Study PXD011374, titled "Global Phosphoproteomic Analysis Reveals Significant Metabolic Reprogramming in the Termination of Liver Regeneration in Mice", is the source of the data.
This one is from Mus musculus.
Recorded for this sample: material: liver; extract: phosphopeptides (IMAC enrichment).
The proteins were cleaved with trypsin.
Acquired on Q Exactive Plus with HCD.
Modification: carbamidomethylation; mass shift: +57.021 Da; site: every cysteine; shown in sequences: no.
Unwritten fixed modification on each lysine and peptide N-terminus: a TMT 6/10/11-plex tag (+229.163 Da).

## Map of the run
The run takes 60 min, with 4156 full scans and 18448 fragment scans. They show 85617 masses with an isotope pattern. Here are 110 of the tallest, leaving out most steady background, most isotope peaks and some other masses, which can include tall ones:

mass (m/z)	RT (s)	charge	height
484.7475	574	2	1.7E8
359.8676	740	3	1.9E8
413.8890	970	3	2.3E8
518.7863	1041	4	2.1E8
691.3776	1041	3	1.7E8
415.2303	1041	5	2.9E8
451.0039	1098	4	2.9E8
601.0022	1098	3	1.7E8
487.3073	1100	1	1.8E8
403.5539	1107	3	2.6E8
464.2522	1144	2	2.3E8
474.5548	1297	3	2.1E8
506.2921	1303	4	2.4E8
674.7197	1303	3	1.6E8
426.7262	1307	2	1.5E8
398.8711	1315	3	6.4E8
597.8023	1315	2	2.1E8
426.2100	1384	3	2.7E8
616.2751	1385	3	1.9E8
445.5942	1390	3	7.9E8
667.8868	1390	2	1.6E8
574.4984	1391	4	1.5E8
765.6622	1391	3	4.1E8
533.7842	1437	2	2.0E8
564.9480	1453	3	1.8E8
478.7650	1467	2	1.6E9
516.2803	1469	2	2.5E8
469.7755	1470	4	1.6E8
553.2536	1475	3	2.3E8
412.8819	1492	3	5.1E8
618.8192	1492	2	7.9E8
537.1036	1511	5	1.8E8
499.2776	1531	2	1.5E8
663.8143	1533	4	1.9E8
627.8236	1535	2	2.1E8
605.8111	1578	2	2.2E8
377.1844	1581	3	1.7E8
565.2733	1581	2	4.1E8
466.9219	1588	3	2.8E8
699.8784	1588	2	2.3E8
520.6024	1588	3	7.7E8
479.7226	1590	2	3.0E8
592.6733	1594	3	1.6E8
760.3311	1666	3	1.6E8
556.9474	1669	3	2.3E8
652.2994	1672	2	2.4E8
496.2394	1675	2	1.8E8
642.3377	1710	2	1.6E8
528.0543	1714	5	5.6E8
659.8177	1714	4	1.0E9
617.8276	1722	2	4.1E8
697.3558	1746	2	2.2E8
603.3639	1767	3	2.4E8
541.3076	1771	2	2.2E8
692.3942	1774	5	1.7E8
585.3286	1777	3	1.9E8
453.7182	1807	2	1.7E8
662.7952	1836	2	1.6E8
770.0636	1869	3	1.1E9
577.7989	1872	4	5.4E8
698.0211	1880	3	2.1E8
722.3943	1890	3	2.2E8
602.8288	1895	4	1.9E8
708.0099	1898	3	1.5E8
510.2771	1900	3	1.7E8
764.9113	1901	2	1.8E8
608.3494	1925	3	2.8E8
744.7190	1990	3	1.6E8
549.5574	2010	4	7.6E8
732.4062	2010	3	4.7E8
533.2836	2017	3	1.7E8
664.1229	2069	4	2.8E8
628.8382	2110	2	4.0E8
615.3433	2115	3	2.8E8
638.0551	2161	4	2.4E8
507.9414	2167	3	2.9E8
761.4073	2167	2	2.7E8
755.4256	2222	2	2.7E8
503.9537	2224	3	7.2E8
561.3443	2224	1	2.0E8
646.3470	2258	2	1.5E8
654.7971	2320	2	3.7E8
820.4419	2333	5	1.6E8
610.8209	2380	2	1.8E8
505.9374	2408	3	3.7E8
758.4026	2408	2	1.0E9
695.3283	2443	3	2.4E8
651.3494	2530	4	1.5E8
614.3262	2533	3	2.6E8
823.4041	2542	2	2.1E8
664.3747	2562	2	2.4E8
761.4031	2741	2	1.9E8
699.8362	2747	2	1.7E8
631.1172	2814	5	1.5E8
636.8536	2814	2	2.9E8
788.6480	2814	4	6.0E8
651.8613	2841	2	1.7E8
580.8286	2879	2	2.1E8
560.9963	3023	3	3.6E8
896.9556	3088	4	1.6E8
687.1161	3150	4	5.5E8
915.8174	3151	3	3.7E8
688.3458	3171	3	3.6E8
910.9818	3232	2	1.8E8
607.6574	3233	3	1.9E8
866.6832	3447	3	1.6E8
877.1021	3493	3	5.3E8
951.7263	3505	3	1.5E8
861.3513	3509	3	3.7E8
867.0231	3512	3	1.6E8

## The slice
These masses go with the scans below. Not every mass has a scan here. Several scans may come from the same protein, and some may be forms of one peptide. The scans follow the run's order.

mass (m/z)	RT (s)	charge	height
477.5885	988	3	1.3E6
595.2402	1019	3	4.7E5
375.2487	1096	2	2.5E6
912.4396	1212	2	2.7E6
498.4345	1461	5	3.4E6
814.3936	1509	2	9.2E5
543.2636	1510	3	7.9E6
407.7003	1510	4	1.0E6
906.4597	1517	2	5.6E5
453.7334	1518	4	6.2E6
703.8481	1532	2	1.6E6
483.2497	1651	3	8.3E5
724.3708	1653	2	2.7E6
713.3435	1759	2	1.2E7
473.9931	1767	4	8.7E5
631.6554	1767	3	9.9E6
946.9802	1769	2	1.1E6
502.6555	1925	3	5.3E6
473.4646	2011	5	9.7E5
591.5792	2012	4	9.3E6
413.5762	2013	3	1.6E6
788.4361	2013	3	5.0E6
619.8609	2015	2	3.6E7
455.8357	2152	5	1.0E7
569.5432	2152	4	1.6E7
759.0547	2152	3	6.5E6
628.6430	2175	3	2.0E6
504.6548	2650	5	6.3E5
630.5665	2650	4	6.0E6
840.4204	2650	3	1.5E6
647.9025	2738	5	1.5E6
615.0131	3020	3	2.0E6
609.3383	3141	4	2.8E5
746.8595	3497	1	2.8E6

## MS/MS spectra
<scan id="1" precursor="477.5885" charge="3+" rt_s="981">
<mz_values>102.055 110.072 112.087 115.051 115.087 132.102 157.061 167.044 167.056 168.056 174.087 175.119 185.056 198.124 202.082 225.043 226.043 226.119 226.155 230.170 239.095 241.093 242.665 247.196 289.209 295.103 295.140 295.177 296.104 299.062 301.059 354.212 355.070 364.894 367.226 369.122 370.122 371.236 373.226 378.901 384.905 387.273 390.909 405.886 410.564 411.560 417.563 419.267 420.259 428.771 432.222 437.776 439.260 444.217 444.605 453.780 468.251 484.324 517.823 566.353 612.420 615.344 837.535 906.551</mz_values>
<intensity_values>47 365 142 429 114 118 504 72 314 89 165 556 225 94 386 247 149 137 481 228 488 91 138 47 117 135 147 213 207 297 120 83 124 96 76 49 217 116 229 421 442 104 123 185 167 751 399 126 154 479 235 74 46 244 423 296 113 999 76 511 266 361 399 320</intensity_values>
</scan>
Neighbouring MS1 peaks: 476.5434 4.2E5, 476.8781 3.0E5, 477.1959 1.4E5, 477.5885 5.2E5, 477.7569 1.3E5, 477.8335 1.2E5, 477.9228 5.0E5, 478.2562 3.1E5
Top candidate: no confident match

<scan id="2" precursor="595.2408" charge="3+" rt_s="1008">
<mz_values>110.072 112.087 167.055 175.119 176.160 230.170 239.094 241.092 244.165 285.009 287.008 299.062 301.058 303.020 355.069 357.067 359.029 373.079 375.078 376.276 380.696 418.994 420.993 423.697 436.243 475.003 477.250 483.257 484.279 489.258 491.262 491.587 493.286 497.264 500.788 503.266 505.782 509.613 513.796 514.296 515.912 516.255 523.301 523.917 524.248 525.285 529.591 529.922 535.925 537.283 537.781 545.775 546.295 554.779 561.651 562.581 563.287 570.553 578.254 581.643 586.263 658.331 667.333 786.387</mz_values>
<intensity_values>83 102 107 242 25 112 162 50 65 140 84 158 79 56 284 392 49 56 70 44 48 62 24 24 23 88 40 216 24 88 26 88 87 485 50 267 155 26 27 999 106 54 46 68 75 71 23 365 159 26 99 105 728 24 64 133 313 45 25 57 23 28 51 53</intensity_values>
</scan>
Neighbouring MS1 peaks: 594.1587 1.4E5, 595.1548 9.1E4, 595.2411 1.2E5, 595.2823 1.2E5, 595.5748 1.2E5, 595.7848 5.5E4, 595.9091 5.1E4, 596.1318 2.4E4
Top candidate: unknown

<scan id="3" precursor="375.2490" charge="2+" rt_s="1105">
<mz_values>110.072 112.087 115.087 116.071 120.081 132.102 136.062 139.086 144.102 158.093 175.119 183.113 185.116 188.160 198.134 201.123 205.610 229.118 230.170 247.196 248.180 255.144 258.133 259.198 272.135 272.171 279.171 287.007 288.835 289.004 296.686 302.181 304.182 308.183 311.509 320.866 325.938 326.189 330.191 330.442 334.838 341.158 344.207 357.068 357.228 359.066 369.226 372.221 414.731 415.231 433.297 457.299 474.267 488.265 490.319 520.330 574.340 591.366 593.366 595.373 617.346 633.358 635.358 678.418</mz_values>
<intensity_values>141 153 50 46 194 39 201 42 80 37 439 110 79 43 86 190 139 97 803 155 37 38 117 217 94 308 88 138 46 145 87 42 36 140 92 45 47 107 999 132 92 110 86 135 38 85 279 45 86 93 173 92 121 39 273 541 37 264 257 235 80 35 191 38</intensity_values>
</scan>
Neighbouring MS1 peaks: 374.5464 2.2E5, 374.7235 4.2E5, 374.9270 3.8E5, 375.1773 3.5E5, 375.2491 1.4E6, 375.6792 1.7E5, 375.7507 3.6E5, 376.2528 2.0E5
Top candidate: unassigned

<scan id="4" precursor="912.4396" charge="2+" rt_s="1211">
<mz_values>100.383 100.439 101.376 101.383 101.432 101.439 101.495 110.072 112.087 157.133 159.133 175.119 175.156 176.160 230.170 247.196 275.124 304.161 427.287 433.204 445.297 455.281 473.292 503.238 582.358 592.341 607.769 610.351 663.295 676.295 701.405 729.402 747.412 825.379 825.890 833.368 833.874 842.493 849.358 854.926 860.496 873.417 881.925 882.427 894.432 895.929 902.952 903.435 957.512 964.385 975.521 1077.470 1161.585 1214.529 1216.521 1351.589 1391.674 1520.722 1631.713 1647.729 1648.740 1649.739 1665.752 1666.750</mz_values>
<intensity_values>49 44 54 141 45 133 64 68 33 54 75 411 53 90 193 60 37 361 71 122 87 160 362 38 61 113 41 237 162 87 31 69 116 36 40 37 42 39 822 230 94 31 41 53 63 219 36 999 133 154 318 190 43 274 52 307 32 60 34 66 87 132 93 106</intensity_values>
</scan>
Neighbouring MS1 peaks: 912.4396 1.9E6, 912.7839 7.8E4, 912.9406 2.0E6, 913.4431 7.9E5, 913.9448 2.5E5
Top candidate: unknown

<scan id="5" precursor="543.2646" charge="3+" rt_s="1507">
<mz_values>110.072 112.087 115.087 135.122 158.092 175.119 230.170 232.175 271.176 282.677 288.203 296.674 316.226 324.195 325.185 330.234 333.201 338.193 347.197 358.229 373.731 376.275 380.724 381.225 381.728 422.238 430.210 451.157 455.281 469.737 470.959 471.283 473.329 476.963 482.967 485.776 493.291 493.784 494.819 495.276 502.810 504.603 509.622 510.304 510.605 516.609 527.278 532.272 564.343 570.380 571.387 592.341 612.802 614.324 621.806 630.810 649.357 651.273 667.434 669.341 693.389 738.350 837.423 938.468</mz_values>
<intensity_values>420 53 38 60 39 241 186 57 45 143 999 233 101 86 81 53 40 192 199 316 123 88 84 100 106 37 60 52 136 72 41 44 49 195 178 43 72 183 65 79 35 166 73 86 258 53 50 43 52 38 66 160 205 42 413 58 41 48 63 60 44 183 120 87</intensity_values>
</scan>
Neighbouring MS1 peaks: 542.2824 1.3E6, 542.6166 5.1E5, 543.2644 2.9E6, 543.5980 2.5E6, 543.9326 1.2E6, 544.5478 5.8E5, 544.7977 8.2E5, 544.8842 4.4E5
Top candidate: GAPHTVS[Phospho]HEDIR
Confidence: 0.99
From: Liprin-alpha 1 (Ppfia1, B8QI33)
Peaks accounted for: 175.119 y(1); 288.203 y(2); 532.272 y(4); 358.229 b(2); 455.281 b(3); 592.341 b(4); 296.674 b(4)++; 693.389 b(5); 347.197 b(5)++; 158.092 y(1)-NH3; 271.176 y(2)-NH3; 738.350 y(6)-H3PO4; 837.423 y(7)-H3PO4; 938.468 y(8)-H3PO4; 469.737 y(8)-H3PO4++; 338.193 b(5)-H2O++; 621.806 b(10)-H3PO4++; 330.234 a(2); 564.343 a(4); 510.605 parent-H3PO4+++; 110.072 immonium H; 112.087 immonium R-NH3; 230.170 tag ion

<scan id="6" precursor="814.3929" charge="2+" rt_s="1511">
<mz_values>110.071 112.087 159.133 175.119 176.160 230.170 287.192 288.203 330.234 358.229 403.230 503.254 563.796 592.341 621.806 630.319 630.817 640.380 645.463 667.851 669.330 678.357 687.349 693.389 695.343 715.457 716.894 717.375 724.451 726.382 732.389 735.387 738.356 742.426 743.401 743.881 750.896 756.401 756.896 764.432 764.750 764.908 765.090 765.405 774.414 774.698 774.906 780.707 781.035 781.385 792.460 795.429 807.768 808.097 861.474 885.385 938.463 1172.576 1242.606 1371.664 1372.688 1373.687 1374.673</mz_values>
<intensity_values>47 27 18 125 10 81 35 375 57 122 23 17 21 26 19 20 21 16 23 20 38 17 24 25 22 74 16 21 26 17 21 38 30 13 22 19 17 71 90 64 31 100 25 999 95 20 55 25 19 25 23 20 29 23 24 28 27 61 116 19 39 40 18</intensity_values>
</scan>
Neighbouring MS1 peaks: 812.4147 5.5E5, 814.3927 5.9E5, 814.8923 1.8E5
The same neutral mass as scan 5, in a different charge state and at about the same time. Recurring here: scan 5's b(2), b(4), b(5), y(1) and y(2).
Top candidate: GAPHTVS[Phospho]HEDIR
Confidence: 0.99
From: Liprin-alpha 1 (Ppfia1, B8QI33)
Peaks accounted for: 175.119 y(1); 288.203 y(2); 403.230 y(3); 669.330 y(5); 287.192 b(1); 358.229 b(2); 592.341 b(4); 693.389 b(5); 792.460 b(6); 738.356 y(6)-H3PO4; 938.463 y(8)-H3PO4; 1172.576 y(10)-H3PO4; 861.474 b(7)-H3PO4; 1242.606 b(10)-H3PO4; 621.806 b(10)-H3PO4++; 330.234 a(2); 765.405 parent-H3PO4++; 110.071 immonium H; 112.087 immonium R-NH3; 230.170 tag ion

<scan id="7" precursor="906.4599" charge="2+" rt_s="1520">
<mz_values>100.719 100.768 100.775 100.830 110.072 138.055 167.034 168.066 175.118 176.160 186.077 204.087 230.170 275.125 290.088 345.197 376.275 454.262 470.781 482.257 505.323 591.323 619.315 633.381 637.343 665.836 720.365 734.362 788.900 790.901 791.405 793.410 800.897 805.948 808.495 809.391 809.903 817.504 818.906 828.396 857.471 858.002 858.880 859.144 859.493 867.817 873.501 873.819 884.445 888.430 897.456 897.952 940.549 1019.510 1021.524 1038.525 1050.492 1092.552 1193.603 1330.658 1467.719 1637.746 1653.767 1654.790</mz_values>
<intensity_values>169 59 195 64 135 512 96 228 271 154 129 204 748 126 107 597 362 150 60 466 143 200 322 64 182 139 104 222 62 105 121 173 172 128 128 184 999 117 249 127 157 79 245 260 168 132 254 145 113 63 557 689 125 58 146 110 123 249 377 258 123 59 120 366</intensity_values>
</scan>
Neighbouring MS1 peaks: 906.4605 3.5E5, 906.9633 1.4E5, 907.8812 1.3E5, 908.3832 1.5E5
Top candidate: DHHTADLCQEK
Confidence: 0.99
From: Protein-glutamine gamma-glutamyltransferase 2 (Tgm2, P21981)
Peaks accounted for: 376.275 y(1); 505.323 y(2); 633.381 y(3); 793.410 y(4); 1021.524 y(6); 1092.552 y(7); 1193.603 y(8); 1330.658 y(9); 665.836 y(9)++; 1467.719 y(10); 734.362 y(10)++; 345.197 b(1); 482.257 b(2); 619.315 b(3); 720.365 b(4); 791.405 b(5); 1019.510 b(7); 888.430 b(6)-H2O; 454.262 a(2); 591.323 a(3); 897.456 parent-H2O++; 897.952 parent-NH3++; 275.125 int(HH); 110.072 immonium H; 230.170 tag ion

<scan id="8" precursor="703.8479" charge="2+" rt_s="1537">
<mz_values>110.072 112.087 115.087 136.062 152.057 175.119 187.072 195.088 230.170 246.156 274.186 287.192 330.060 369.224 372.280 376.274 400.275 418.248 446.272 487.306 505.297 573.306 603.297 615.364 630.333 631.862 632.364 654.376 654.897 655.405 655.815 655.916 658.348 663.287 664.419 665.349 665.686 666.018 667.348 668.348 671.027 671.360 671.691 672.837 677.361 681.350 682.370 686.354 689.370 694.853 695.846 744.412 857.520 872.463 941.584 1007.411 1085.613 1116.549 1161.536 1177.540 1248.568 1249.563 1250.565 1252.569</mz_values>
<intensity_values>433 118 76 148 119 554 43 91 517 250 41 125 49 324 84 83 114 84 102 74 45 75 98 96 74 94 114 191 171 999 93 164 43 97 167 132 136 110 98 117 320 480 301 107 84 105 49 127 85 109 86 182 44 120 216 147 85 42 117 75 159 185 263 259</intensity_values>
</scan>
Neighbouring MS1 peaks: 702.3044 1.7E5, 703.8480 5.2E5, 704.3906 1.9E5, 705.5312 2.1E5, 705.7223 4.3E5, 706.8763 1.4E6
Top candidate: GISQEQCEAR
Confidence: 0.99
From: Lysosomal alpha-glucosidase (Gaa, P70699)
Peaks accounted for: 175.119 y(1); 246.156 y(2); 663.287 y(5); 1007.411 y(8); 287.192 b(1); 400.275 b(2); 487.306 b(3); 615.364 b(4); 744.412 b(5); 872.463 b(6); 1161.536 b(8); 372.280 a(2); 112.087 immonium R-NH3; 230.170 tag ion

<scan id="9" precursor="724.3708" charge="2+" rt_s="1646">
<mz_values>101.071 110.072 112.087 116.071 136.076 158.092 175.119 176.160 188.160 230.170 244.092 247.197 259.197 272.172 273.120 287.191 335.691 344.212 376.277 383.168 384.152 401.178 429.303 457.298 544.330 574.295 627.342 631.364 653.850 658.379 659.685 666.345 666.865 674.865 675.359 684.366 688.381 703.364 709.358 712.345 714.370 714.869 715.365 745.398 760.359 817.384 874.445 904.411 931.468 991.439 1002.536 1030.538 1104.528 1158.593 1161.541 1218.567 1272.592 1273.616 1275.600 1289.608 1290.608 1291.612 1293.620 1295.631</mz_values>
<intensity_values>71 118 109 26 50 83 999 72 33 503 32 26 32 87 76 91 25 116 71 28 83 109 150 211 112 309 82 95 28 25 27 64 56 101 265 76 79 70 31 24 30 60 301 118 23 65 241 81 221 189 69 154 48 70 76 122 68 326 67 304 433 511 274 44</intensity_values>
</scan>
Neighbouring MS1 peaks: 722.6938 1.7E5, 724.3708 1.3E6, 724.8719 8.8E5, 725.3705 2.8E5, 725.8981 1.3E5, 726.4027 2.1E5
Top candidate: GGISSGGEGVQDR
Confidence: 0.99
From: A-kinase anchor protein 8 (Akap8, Q9DBR0)
Peaks accounted for: 175.119 y(1); 574.295 y(5); 760.359 y(7); 817.384 y(8); 904.411 y(9); 991.439 y(10); 1104.528 y(11); 1161.541 y(12); 287.191 b(1); 344.212 b(2); 457.298 b(3); 544.330 b(4); 631.364 b(5); 688.381 b(6); 745.398 b(7); 874.445 b(8); 931.468 b(9); 1030.538 b(10); 1158.593 b(11); 1273.616 b(12); 158.092 y(1)-NH3; 273.120 y(2)-NH3; 401.178 y(3)-NH3; 259.197 a(1); 429.303 a(3); 1002.536 a(10); 715.365 parent-H2O++; 244.092 int(QD); 101.071 immonium Q; 112.087 immonium R-NH3; 230.170 tag ion

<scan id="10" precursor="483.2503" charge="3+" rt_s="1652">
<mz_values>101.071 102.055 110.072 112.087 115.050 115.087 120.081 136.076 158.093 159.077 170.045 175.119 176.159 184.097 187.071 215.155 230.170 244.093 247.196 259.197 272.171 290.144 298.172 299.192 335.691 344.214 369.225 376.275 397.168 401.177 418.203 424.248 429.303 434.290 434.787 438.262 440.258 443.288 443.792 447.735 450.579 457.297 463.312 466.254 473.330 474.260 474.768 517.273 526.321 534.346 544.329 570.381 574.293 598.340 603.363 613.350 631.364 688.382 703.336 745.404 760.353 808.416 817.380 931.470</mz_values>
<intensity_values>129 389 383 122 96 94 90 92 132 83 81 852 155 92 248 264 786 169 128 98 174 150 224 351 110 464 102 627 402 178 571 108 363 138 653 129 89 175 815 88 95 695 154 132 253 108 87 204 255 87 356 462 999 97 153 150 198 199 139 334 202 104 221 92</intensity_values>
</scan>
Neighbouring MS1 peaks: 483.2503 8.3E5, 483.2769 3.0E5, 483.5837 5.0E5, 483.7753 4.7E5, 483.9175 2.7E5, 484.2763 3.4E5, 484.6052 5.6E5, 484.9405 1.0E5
The same neutral mass as scan 9, at another charge and at about the same time. The peaks in common include that scan's b(5), b(6), b(7), b(9), y(1), y(5), y(7) and y(8).
Top candidate: GGISSGGEGVQDR
Confidence: 0.99
From: A-kinase anchor protein 8 (Akap8, Q9DBR0)
Peaks accounted for: 175.119 y(1); 290.144 y(2); 418.203 y(3); 517.273 y(4); 574.293 y(5); 703.336 y(6); 760.353 y(7); 817.380 y(8); 344.214 b(2); 457.297 b(3); 544.329 b(4); 631.364 b(5); 688.382 b(6); 745.404 b(7); 931.470 b(9); 158.093 y(1)-NH3; 401.177 y(3)-NH3; 526.321 b(4)-H2O; 613.350 b(5)-H2O; 259.197 a(1); 429.303 a(3); 603.363 a(5); 115.050 int(GG); 159.077 int(GE-CO); 187.071 int(GE); 244.093 int(QD); 101.071 immonium Q; 102.055 immonium E; 112.087 immonium R-NH3; 230.170 tag ion

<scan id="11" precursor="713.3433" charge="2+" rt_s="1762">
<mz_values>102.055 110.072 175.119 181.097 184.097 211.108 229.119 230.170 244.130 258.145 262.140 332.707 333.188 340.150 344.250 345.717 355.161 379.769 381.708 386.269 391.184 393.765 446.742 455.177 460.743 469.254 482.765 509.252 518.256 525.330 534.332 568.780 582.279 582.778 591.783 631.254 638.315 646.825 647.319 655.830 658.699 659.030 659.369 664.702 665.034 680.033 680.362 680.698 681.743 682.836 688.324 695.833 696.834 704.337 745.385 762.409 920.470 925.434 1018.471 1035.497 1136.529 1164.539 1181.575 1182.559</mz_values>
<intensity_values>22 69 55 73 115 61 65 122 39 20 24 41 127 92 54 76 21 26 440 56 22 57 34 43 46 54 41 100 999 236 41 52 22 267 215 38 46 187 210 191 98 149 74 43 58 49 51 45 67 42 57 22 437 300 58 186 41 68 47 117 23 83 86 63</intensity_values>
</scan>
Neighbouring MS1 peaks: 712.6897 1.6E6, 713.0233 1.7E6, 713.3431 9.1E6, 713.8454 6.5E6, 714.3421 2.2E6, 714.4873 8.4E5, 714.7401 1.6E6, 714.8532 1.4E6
Top candidate: unassigned

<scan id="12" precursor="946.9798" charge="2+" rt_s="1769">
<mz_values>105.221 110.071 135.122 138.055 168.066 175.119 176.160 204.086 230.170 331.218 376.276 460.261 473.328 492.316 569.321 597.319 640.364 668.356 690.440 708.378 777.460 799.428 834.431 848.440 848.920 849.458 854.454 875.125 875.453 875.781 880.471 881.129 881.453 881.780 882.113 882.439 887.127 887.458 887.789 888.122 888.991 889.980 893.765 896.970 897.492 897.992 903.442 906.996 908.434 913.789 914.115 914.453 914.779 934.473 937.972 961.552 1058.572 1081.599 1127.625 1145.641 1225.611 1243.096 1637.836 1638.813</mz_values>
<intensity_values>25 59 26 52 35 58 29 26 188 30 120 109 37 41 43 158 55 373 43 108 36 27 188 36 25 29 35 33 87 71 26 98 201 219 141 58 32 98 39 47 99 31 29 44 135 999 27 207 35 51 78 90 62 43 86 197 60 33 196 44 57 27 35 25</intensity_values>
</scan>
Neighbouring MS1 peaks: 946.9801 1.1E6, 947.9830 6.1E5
Top candidate: TEHAPS[Phospho]PSSGGTVK
Confidence: 0.99
From: Cyclin-dependent kinase 13 (Cdk13, Q69ZA1)
Peaks accounted for: 376.276 y(1); 690.440 y(5); 777.460 y(6); 961.552 y(8); 1225.611 y(10); 331.218 b(1); 460.261 b(2); 597.319 b(3); 668.356 b(4); 1127.625 y(10)-H3PO4; 834.431 b(6)-H3PO4; 569.321 a(3); 640.364 a(4); 897.992 parent-H3PO4++; 937.972 parent-H2O++; 110.071 immonium H; 230.170 tag ion

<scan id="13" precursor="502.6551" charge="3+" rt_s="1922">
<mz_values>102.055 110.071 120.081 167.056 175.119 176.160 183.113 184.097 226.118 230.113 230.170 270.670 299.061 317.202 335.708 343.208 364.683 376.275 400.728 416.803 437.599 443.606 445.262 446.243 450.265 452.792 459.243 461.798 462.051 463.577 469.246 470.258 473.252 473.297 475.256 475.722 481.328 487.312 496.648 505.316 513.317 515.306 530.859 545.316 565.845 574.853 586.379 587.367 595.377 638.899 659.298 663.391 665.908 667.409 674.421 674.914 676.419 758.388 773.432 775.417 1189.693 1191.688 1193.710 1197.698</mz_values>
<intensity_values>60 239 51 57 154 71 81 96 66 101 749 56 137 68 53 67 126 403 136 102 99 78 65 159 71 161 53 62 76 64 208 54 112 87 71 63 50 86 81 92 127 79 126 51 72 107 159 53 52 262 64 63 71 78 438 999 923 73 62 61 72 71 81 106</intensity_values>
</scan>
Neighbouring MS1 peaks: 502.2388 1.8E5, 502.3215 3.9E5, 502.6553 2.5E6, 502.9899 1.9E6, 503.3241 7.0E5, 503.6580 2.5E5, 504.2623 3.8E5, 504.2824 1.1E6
Top candidate: SEVEVKK
Confidence: 0.99
From: Betaine--homocysteine S-methyltransferase 1 (Bhmt, O35490)
Peaks accounted for: 376.275 y(1); 416.803 y(3)++; 481.328 y(4)++; 530.859 y(5)++; 595.377 y(6)++; 317.202 b(1); 446.243 b(2); 545.316 b(3); 773.432 b(5); 565.845 b(6)++; 586.379 y(6)-H2O++; 496.648 parent-H2O+++; 102.055 immonium E; 230.170 tag ion

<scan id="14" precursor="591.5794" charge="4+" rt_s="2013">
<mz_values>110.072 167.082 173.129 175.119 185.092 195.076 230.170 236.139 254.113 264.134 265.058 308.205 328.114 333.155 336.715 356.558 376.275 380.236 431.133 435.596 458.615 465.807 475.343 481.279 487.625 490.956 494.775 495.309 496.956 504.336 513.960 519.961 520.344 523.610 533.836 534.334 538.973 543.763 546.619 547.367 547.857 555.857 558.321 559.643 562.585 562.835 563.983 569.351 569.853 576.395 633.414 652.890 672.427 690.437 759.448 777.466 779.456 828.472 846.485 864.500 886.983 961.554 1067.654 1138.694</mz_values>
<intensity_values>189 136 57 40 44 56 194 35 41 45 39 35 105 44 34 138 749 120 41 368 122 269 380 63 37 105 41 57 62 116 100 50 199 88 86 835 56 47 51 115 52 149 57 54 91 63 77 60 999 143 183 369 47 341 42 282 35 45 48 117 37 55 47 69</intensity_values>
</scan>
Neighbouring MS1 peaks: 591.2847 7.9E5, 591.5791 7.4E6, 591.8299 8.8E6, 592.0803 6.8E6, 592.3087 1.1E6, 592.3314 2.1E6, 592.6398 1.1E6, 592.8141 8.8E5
Relative to scan 12, this peptide measures about 470.34 Da heavier. Shared peaks include that scan's y(1), y(5), y(6) and y(8). Moved by the same mass: scan 12's b(3) to 1067.654 (b(5) here), b(4) to 1138.694 (b(6) here).
Top candidate: LKTEHAPS[Phospho]PSSGGTVK
Confidence: 0.99
From: Cyclin-dependent kinase 13 (Cdk13, Q69ZA1)
Peaks accounted for: 376.275 y(1); 475.343 y(2); 576.395 y(3); 633.414 y(4); 690.437 y(5); 777.466 y(6); 864.500 y(7); 961.554 y(8); 481.279 y(8)++; 465.807 b(4)++; 1067.654 b(5); 534.334 b(5)++; 356.558 b(5)+++; 1138.694 b(6); 569.853 b(6)++; 380.236 b(6)+++; 308.205 y(4)-H2O++; 672.427 y(5)-H2O; 336.715 y(5)-H2O++; 759.448 y(6)-H2O; 846.485 y(7)-H2O; 652.890 b(8)-H3PO4++; 167.082 int(PS-H2O); 185.092 int(PS); 265.058 int(PS[Phospho]); 110.072 immonium H; 230.170 tag ion

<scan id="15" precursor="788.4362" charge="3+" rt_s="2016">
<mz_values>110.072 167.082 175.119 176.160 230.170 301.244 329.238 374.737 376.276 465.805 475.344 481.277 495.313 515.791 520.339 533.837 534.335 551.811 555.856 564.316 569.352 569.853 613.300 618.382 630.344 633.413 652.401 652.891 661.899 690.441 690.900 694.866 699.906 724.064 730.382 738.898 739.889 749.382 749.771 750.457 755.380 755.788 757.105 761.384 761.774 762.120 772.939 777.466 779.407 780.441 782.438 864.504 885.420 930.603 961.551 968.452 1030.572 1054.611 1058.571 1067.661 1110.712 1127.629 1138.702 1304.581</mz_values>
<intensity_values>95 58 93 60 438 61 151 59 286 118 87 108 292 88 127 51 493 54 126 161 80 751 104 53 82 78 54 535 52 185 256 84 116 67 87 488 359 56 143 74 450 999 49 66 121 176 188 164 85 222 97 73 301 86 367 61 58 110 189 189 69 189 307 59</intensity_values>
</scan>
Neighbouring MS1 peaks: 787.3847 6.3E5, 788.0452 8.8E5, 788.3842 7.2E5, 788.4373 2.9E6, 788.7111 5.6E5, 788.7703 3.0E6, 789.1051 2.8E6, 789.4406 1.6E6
The same neutral mass as scan 14, at another charge and at about the same time. Shared peaks include scan 14's y(1), y(2), y(4), y(5), y(6), y(7), y(8) and y(8)++.
Top candidate: LKTEHAPS[Phospho]PSSGGTVK
Confidence: 0.99
From: Cyclin-dependent kinase 13 (Cdk13, Q69ZA1)
Peaks accounted for: 376.276 y(1); 475.344 y(2); 633.413 y(4); 690.441 y(5); 777.466 y(6); 864.504 y(7); 961.551 y(8); 481.277 y(8)++; 613.300 y(10)++; 930.603 b(4); 465.805 b(4)++; 1067.661 b(5); 534.335 b(5)++; 1138.702 b(6); 569.853 b(6)++; 618.382 b(7)++; 1030.572 y(9)-H3PO4; 515.791 y(9)-H3PO4++; 1127.629 y(10)-H3PO4; 564.316 y(10)-H3PO4++; 652.891 b(8)-H3PO4++; 782.438 parent-H2O+++; 110.072 immonium H; 230.170 tag ion

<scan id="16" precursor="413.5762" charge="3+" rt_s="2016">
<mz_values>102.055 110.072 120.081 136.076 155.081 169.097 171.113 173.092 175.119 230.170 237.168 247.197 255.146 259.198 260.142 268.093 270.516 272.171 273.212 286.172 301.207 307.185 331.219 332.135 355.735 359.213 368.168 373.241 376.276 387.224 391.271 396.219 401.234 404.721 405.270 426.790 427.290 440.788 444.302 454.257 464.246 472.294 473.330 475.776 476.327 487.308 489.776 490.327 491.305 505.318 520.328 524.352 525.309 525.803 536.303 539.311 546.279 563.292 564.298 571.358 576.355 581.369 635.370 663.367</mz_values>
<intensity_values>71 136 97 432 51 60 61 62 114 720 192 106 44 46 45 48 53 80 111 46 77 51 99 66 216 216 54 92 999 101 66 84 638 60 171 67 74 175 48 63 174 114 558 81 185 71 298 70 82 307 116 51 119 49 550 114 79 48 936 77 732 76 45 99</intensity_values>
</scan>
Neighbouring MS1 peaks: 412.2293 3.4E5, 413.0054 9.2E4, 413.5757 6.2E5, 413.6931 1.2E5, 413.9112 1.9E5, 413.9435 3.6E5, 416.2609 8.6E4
Top candidate: GNYVAEK
Confidence: 0.99
From: Betaine--homocysteine S-methyltransferase 1 (Bhmt, O35490)
Peaks accounted for: 376.276 y(1); 505.318 y(2); 576.355 y(3); 401.234 b(2); 564.298 b(3); 663.367 b(4); 487.308 y(2)-H2O; 259.198 a(1); 373.241 a(2); 536.303 a(3); 635.370 a(4); 171.113 int(VA); 102.055 immonium E; 136.076 immonium Y; 230.170 tag ion

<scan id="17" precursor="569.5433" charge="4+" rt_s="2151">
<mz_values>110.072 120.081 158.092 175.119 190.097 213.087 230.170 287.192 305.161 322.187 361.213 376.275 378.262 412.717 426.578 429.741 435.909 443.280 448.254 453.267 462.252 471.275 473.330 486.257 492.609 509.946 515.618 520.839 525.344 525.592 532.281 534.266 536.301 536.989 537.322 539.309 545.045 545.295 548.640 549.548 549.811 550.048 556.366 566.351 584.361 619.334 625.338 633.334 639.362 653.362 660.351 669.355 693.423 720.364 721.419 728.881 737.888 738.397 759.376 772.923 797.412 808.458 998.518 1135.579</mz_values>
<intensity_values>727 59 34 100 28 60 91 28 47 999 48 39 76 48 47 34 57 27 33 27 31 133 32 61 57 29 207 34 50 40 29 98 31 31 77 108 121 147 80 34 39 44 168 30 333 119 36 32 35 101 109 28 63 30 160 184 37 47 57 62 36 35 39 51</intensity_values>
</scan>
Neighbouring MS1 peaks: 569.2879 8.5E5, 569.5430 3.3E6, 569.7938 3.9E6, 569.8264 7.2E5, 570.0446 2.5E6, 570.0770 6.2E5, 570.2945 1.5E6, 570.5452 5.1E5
Top candidate: GPSLHHGRPHLGS[Phospho]VPDFR
Confidence: 0.99
From: Liprin-alpha 1 (Ppfia1, B8QI33)
Peaks accounted for: 175.119 y(1); 322.187 y(2); 534.266 y(4); 633.334 y(5); 287.192 b(1); 471.275 b(3); 584.361 b(4); 721.419 b(5); 361.213 b(5)++; 429.741 b(6)++; 536.301 b(8)++; 653.362 b(10)++; 435.909 b(10)+++; 492.609 b(12)+++; 158.092 y(1)-NH3; 305.161 y(2)-NH3; 759.376 y(7)-H3PO4; 660.351 y(12)-H3PO4++; 728.881 y(13)-H3PO4++; 797.412 y(14)-H3PO4++; 453.267 b(3)-H2O; 566.351 b(4)-H2O; 772.923 b(13)-H3PO4++; 443.280 a(3); 556.366 a(4); 693.423 a(5); 545.045 parent-H3PO4++++; 213.087 int(PD); 110.072 immonium H; 120.081 immonium F; 230.170 tag ion; 545.295 parent-H3PO4++++ isotope

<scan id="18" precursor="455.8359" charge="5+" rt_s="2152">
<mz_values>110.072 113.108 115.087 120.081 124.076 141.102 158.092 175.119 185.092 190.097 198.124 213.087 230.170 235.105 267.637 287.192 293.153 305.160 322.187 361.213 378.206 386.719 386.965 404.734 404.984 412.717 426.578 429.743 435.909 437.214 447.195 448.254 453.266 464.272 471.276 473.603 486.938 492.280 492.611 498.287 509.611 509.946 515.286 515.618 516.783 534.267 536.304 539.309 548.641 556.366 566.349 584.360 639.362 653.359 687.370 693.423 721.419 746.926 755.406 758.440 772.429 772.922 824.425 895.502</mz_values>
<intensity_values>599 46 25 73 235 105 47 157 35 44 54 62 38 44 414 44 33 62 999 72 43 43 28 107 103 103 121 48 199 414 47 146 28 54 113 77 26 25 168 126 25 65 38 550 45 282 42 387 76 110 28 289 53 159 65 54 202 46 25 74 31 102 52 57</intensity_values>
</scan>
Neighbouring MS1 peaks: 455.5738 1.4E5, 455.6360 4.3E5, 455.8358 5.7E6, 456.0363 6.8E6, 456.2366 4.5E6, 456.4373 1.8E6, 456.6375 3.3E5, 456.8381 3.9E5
The same neutral mass as scan 17, at another charge and at about the same time. Recurring here: that scan's b(6)++, b(8)++, b(10)++, b(10)+++, b(12)+++, y(1), y(2) and y(4).
Top candidate: GPSLHHGRPHLGS[Phospho]VPDFR
Confidence: 0.99
From: Liprin-alpha 1 (Ppfia1, B8QI33)
Peaks accounted for: 175.119 y(1); 322.187 y(2); 437.214 y(3); 534.267 y(4); 267.637 y(4)++; 287.192 b(1); 471.276 b(3); 584.360 b(4); 721.419 b(5); 361.213 b(5)++; 429.743 b(6)++; 536.304 b(8)++; 653.359 b(10)++; 435.909 b(10)+++; 473.603 b(11)+++; 492.611 b(12)+++; 158.092 y(1)-NH3; 305.160 y(2)-NH3; 453.266 b(3)-H2O; 566.349 b(4)-H2O; 772.922 b(13)-H3PO4++; 556.366 a(4); 693.423 a(5); 185.092 int(PS); 213.087 int(PD); 110.072 immonium H; 120.081 immonium F; 230.170 tag ion

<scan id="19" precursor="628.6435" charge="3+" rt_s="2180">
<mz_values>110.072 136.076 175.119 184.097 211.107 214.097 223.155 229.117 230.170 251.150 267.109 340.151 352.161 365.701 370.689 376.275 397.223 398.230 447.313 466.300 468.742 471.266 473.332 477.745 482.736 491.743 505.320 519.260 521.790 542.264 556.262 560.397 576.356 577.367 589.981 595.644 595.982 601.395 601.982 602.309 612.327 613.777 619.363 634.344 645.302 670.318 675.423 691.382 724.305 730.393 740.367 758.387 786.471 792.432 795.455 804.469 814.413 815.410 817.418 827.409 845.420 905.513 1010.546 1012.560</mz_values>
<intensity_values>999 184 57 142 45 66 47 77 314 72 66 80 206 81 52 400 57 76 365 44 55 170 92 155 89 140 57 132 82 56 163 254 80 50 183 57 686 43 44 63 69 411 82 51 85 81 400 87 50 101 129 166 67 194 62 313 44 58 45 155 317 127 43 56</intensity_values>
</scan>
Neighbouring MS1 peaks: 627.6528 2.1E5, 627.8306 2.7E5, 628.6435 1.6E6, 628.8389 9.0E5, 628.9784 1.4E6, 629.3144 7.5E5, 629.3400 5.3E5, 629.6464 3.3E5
Top candidate: SSDGS[Phospho]LSHEDLAK
Confidence: 0.85
Not ruled out: SSDGSLS[Phospho]HEDLAK, probability 0.10
These differ only in where the modification sits.
From: Liprin-alpha 1 (Ppfia1, B8QI33)
Fragments explained for the leading candidate: 376.275 y(1); 447.313 y(2); 560.397 y(3); 675.423 y(4); 804.469 y(5); 471.266 y(6)++; 519.260 b(3); 1010.546 y(7)-H2O; 634.344 y(10)-H3PO4++; 645.302 b(5)-H3PO4; 758.387 b(6)-H3PO4; 845.420 b(7)-H3PO4; 491.743 b(8)-H3PO4++; 556.262 b(9)-H3PO4++; 613.777 b(10)-H3PO4++; 670.318 b(11)-H3PO4++; 595.982 parent-H3PO4+++; 229.117 int(DL); 267.109 int(HE); 110.072 immonium H; 230.170 tag ion

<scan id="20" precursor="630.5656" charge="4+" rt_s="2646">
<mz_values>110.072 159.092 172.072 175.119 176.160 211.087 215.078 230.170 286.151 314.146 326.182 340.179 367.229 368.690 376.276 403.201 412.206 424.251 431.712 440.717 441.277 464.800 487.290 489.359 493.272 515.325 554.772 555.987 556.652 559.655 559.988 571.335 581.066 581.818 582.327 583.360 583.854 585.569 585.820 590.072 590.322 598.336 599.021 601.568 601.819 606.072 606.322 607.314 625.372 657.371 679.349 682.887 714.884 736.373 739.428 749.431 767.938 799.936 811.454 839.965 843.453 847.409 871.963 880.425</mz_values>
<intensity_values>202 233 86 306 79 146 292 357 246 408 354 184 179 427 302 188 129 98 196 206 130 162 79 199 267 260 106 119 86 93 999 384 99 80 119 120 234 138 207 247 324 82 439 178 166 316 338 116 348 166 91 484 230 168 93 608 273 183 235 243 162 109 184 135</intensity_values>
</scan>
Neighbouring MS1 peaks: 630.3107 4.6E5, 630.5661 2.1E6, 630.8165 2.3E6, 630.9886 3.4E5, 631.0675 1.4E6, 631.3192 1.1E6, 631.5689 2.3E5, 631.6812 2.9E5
Top candidate: HGS[Phospho]WGSGLDM[Oxidation]HTKPWIR
Confidence: 0.98
From: Betaine--homocysteine S-methyltransferase 1 (Bhmt, O35490)
Peaks accounted for: 175.119 y(1); 571.335 y(4); 464.800 y(5)++; 515.325 y(6)++; 583.854 y(7)++; 657.371 y(8)++; 714.884 y(9)++; 799.936 y(11)++; 843.453 y(12)++; 871.963 y(13)++; 367.229 b(1); 424.251 b(2); 625.372 y(8)-CH4SO++; 682.887 y(9)-CH4SO++; 767.938 y(11)-CH4SO++; 811.454 y(12)-CH4SO++; 839.965 y(13)-CH4SO++; 493.272 b(3)-H3PO4; 679.349 b(4)-H3PO4; 340.179 b(4)-H3PO4++; 736.373 b(5)-H3PO4; 368.690 b(5)-H3PO4++; 412.206 b(6)-H3PO4++; 880.425 b(7)-H3PO4; 440.717 b(7)-H3PO4++; 554.772 b(9)-H3PO4++; 606.072 parent-H3PO4++++; 110.072 immonium H; 159.092 immonium W; 230.170 tag ion; 606.322 parent-H3PO4++++ isotope

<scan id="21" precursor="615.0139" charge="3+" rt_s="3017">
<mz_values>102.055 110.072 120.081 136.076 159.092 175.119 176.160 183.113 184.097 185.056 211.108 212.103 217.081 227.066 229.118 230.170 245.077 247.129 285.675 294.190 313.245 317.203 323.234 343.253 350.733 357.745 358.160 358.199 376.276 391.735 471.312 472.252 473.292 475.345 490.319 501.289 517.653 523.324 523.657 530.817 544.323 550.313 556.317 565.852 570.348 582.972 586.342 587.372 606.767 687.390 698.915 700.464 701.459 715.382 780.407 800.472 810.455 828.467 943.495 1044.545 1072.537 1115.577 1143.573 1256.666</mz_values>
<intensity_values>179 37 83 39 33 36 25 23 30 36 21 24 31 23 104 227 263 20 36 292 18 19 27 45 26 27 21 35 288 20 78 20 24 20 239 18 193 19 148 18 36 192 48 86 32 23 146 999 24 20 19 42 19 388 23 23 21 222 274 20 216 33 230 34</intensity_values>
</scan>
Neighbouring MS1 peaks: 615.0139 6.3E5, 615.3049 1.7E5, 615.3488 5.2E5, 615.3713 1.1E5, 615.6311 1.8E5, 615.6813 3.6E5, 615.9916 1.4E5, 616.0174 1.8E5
Top candidate: LQDEIDEALPNK
Confidence: 0.99
From: Cytochrome P450 3A11 (Cyp3a11, Q64459)
Peaks accounted for: 376.276 y(1); 490.319 y(2); 587.372 y(3); 294.190 y(3)++; 350.733 y(4)++; 343.253 b(1); 471.312 b(2); 586.342 b(3); 715.382 b(4); 828.467 b(5); 943.495 b(6); 1072.537 b(7); 1143.573 b(8); 1256.666 b(9); 473.292 y(2)-NH3; 570.348 y(3)-NH3; 285.675 y(3)-NH3++; 556.317 y(8)-NH3++; 810.455 b(5)-H2O; 687.390 a(4); 800.472 a(5); 1044.545 a(7); 1115.577 a(8); 212.103 int(PN); 217.081 int(DE-CO); 227.066 int(DE-H2O); 229.118 int(ID); 245.077 int(DE); 358.160 int(DEI); 102.055 immonium E; 230.170 tag ion

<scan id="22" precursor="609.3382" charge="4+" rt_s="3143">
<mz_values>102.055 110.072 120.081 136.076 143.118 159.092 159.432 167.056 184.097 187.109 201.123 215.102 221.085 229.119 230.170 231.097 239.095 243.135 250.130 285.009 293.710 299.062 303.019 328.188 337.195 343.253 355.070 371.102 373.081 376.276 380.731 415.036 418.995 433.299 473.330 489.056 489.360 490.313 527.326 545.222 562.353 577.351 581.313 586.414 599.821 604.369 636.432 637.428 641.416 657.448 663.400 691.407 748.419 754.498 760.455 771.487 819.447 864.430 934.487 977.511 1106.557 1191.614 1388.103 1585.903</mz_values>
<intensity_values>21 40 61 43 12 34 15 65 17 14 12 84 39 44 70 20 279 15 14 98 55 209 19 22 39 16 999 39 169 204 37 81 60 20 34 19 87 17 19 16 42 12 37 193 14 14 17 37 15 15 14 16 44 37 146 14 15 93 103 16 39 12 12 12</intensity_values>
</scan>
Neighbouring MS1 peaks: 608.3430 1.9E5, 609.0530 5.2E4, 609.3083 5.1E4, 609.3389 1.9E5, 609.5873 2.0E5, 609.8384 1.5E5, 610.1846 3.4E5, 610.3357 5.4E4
Top candidate: IFNSGADLSGITEENAPLK
Confidence: 0.99
From: Alpha-1-antitrypsin 1-5 (Serpina1e, Q00898)
Peaks accounted for: 376.276 y(1); 489.360 y(2); 586.414 y(3); 293.710 y(3)++; 657.448 y(4); 771.487 y(5); 343.253 b(1); 490.313 b(2); 604.369 b(3); 691.407 b(4); 748.419 b(5); 819.447 b(6); 934.487 b(7); 1191.614 b(10); 663.400 a(4); 102.055 immonium E; 120.081 immonium F; 230.170 tag ion

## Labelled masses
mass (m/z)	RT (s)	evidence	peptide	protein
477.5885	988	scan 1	unlabelled	-
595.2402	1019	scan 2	unlabelled	-
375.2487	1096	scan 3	unlabelled	-
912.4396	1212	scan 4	unlabelled	-
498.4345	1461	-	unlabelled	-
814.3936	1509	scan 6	GAPHTVS[Phospho]HEDIR	Ppfia1
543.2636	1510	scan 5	GAPHTVS[Phospho]HEDIR	Ppfia1
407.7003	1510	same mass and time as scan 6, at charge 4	GAPHTVS[Phospho]HEDIR	Ppfia1
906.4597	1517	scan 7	DHHTADLCQEK	Tgm2
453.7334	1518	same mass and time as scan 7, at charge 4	DHHTADLCQEK	Tgm2
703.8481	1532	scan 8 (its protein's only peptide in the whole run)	GISQEQCEAR	Gaa (rests on one peptide)
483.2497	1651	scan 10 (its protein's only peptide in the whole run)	GGISSGGEGVQDR	Akap8 (rests on one peptide)
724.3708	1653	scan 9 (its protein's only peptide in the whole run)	GGISSGGEGVQDR	Akap8 (rests on one peptide)
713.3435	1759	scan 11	unlabelled	-
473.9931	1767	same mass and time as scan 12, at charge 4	TEHAPS[Phospho]PSSGGTVK	Cdk13
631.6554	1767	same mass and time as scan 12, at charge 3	TEHAPS[Phospho]PSSGGTVK	Cdk13
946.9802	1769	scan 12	TEHAPS[Phospho]PSSGGTVK	Cdk13
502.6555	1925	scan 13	SEVEVKK	Bhmt
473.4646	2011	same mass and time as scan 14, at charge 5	LKTEHAPS[Phospho]PSSGGTVK	Cdk13
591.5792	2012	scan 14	LKTEHAPS[Phospho]PSSGGTVK	Cdk13
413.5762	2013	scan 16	GNYVAEK	Bhmt
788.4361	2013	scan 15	LKTEHAPS[Phospho]PSSGGTVK	Cdk13
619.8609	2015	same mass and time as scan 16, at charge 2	GNYVAEK	Bhmt
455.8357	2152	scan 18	GPSLHHGRPHLGS[Phospho]VPDFR	Ppfia1
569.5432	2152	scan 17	GPSLHHGRPHLGS[Phospho]VPDFR	Ppfia1
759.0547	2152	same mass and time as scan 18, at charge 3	GPSLHHGRPHLGS[Phospho]VPDFR	Ppfia1
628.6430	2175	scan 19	SSDGS[Phospho]LSHEDLAK (site uncertain)	Ppfia1
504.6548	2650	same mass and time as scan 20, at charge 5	HGS[Phospho]WGSGLDM[Oxidation]HTKPWIR	Bhmt
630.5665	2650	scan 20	HGS[Phospho]WGSGLDM[Oxidation]HTKPWIR	Bhmt
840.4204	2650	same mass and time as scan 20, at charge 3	HGS[Phospho]WGSGLDM[Oxidation]HTKPWIR	Bhmt
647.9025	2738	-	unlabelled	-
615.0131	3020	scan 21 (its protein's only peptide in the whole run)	LQDEIDEALPNK	Cyp3a11 (rests on one peptide)
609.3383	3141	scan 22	IFNSGADLSGITEENAPLK	Serpina1e
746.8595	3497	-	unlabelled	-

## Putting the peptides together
- Scans 5, 6, 17, 18 and 19: 3 peptides of Liprin-alpha 1 (Ppfia1, B8QI33). These scans cover residues 238-250, 542-559 and 791-802 of its 1267 residues.
- Scans 12, 14 and 15: 2 peptides of Cyclin-dependent kinase 13 (Cdk13, Q69ZA1). These scans cover residues 519-534 of its 1511 residues.
- Scans 13, 16 and 20: 3 peptides of Betaine--homocysteine S-methyltransferase 1 (Bhmt, O35490). These scans cover residues 87-93, 133-139 and 328-344 of its 407 residues.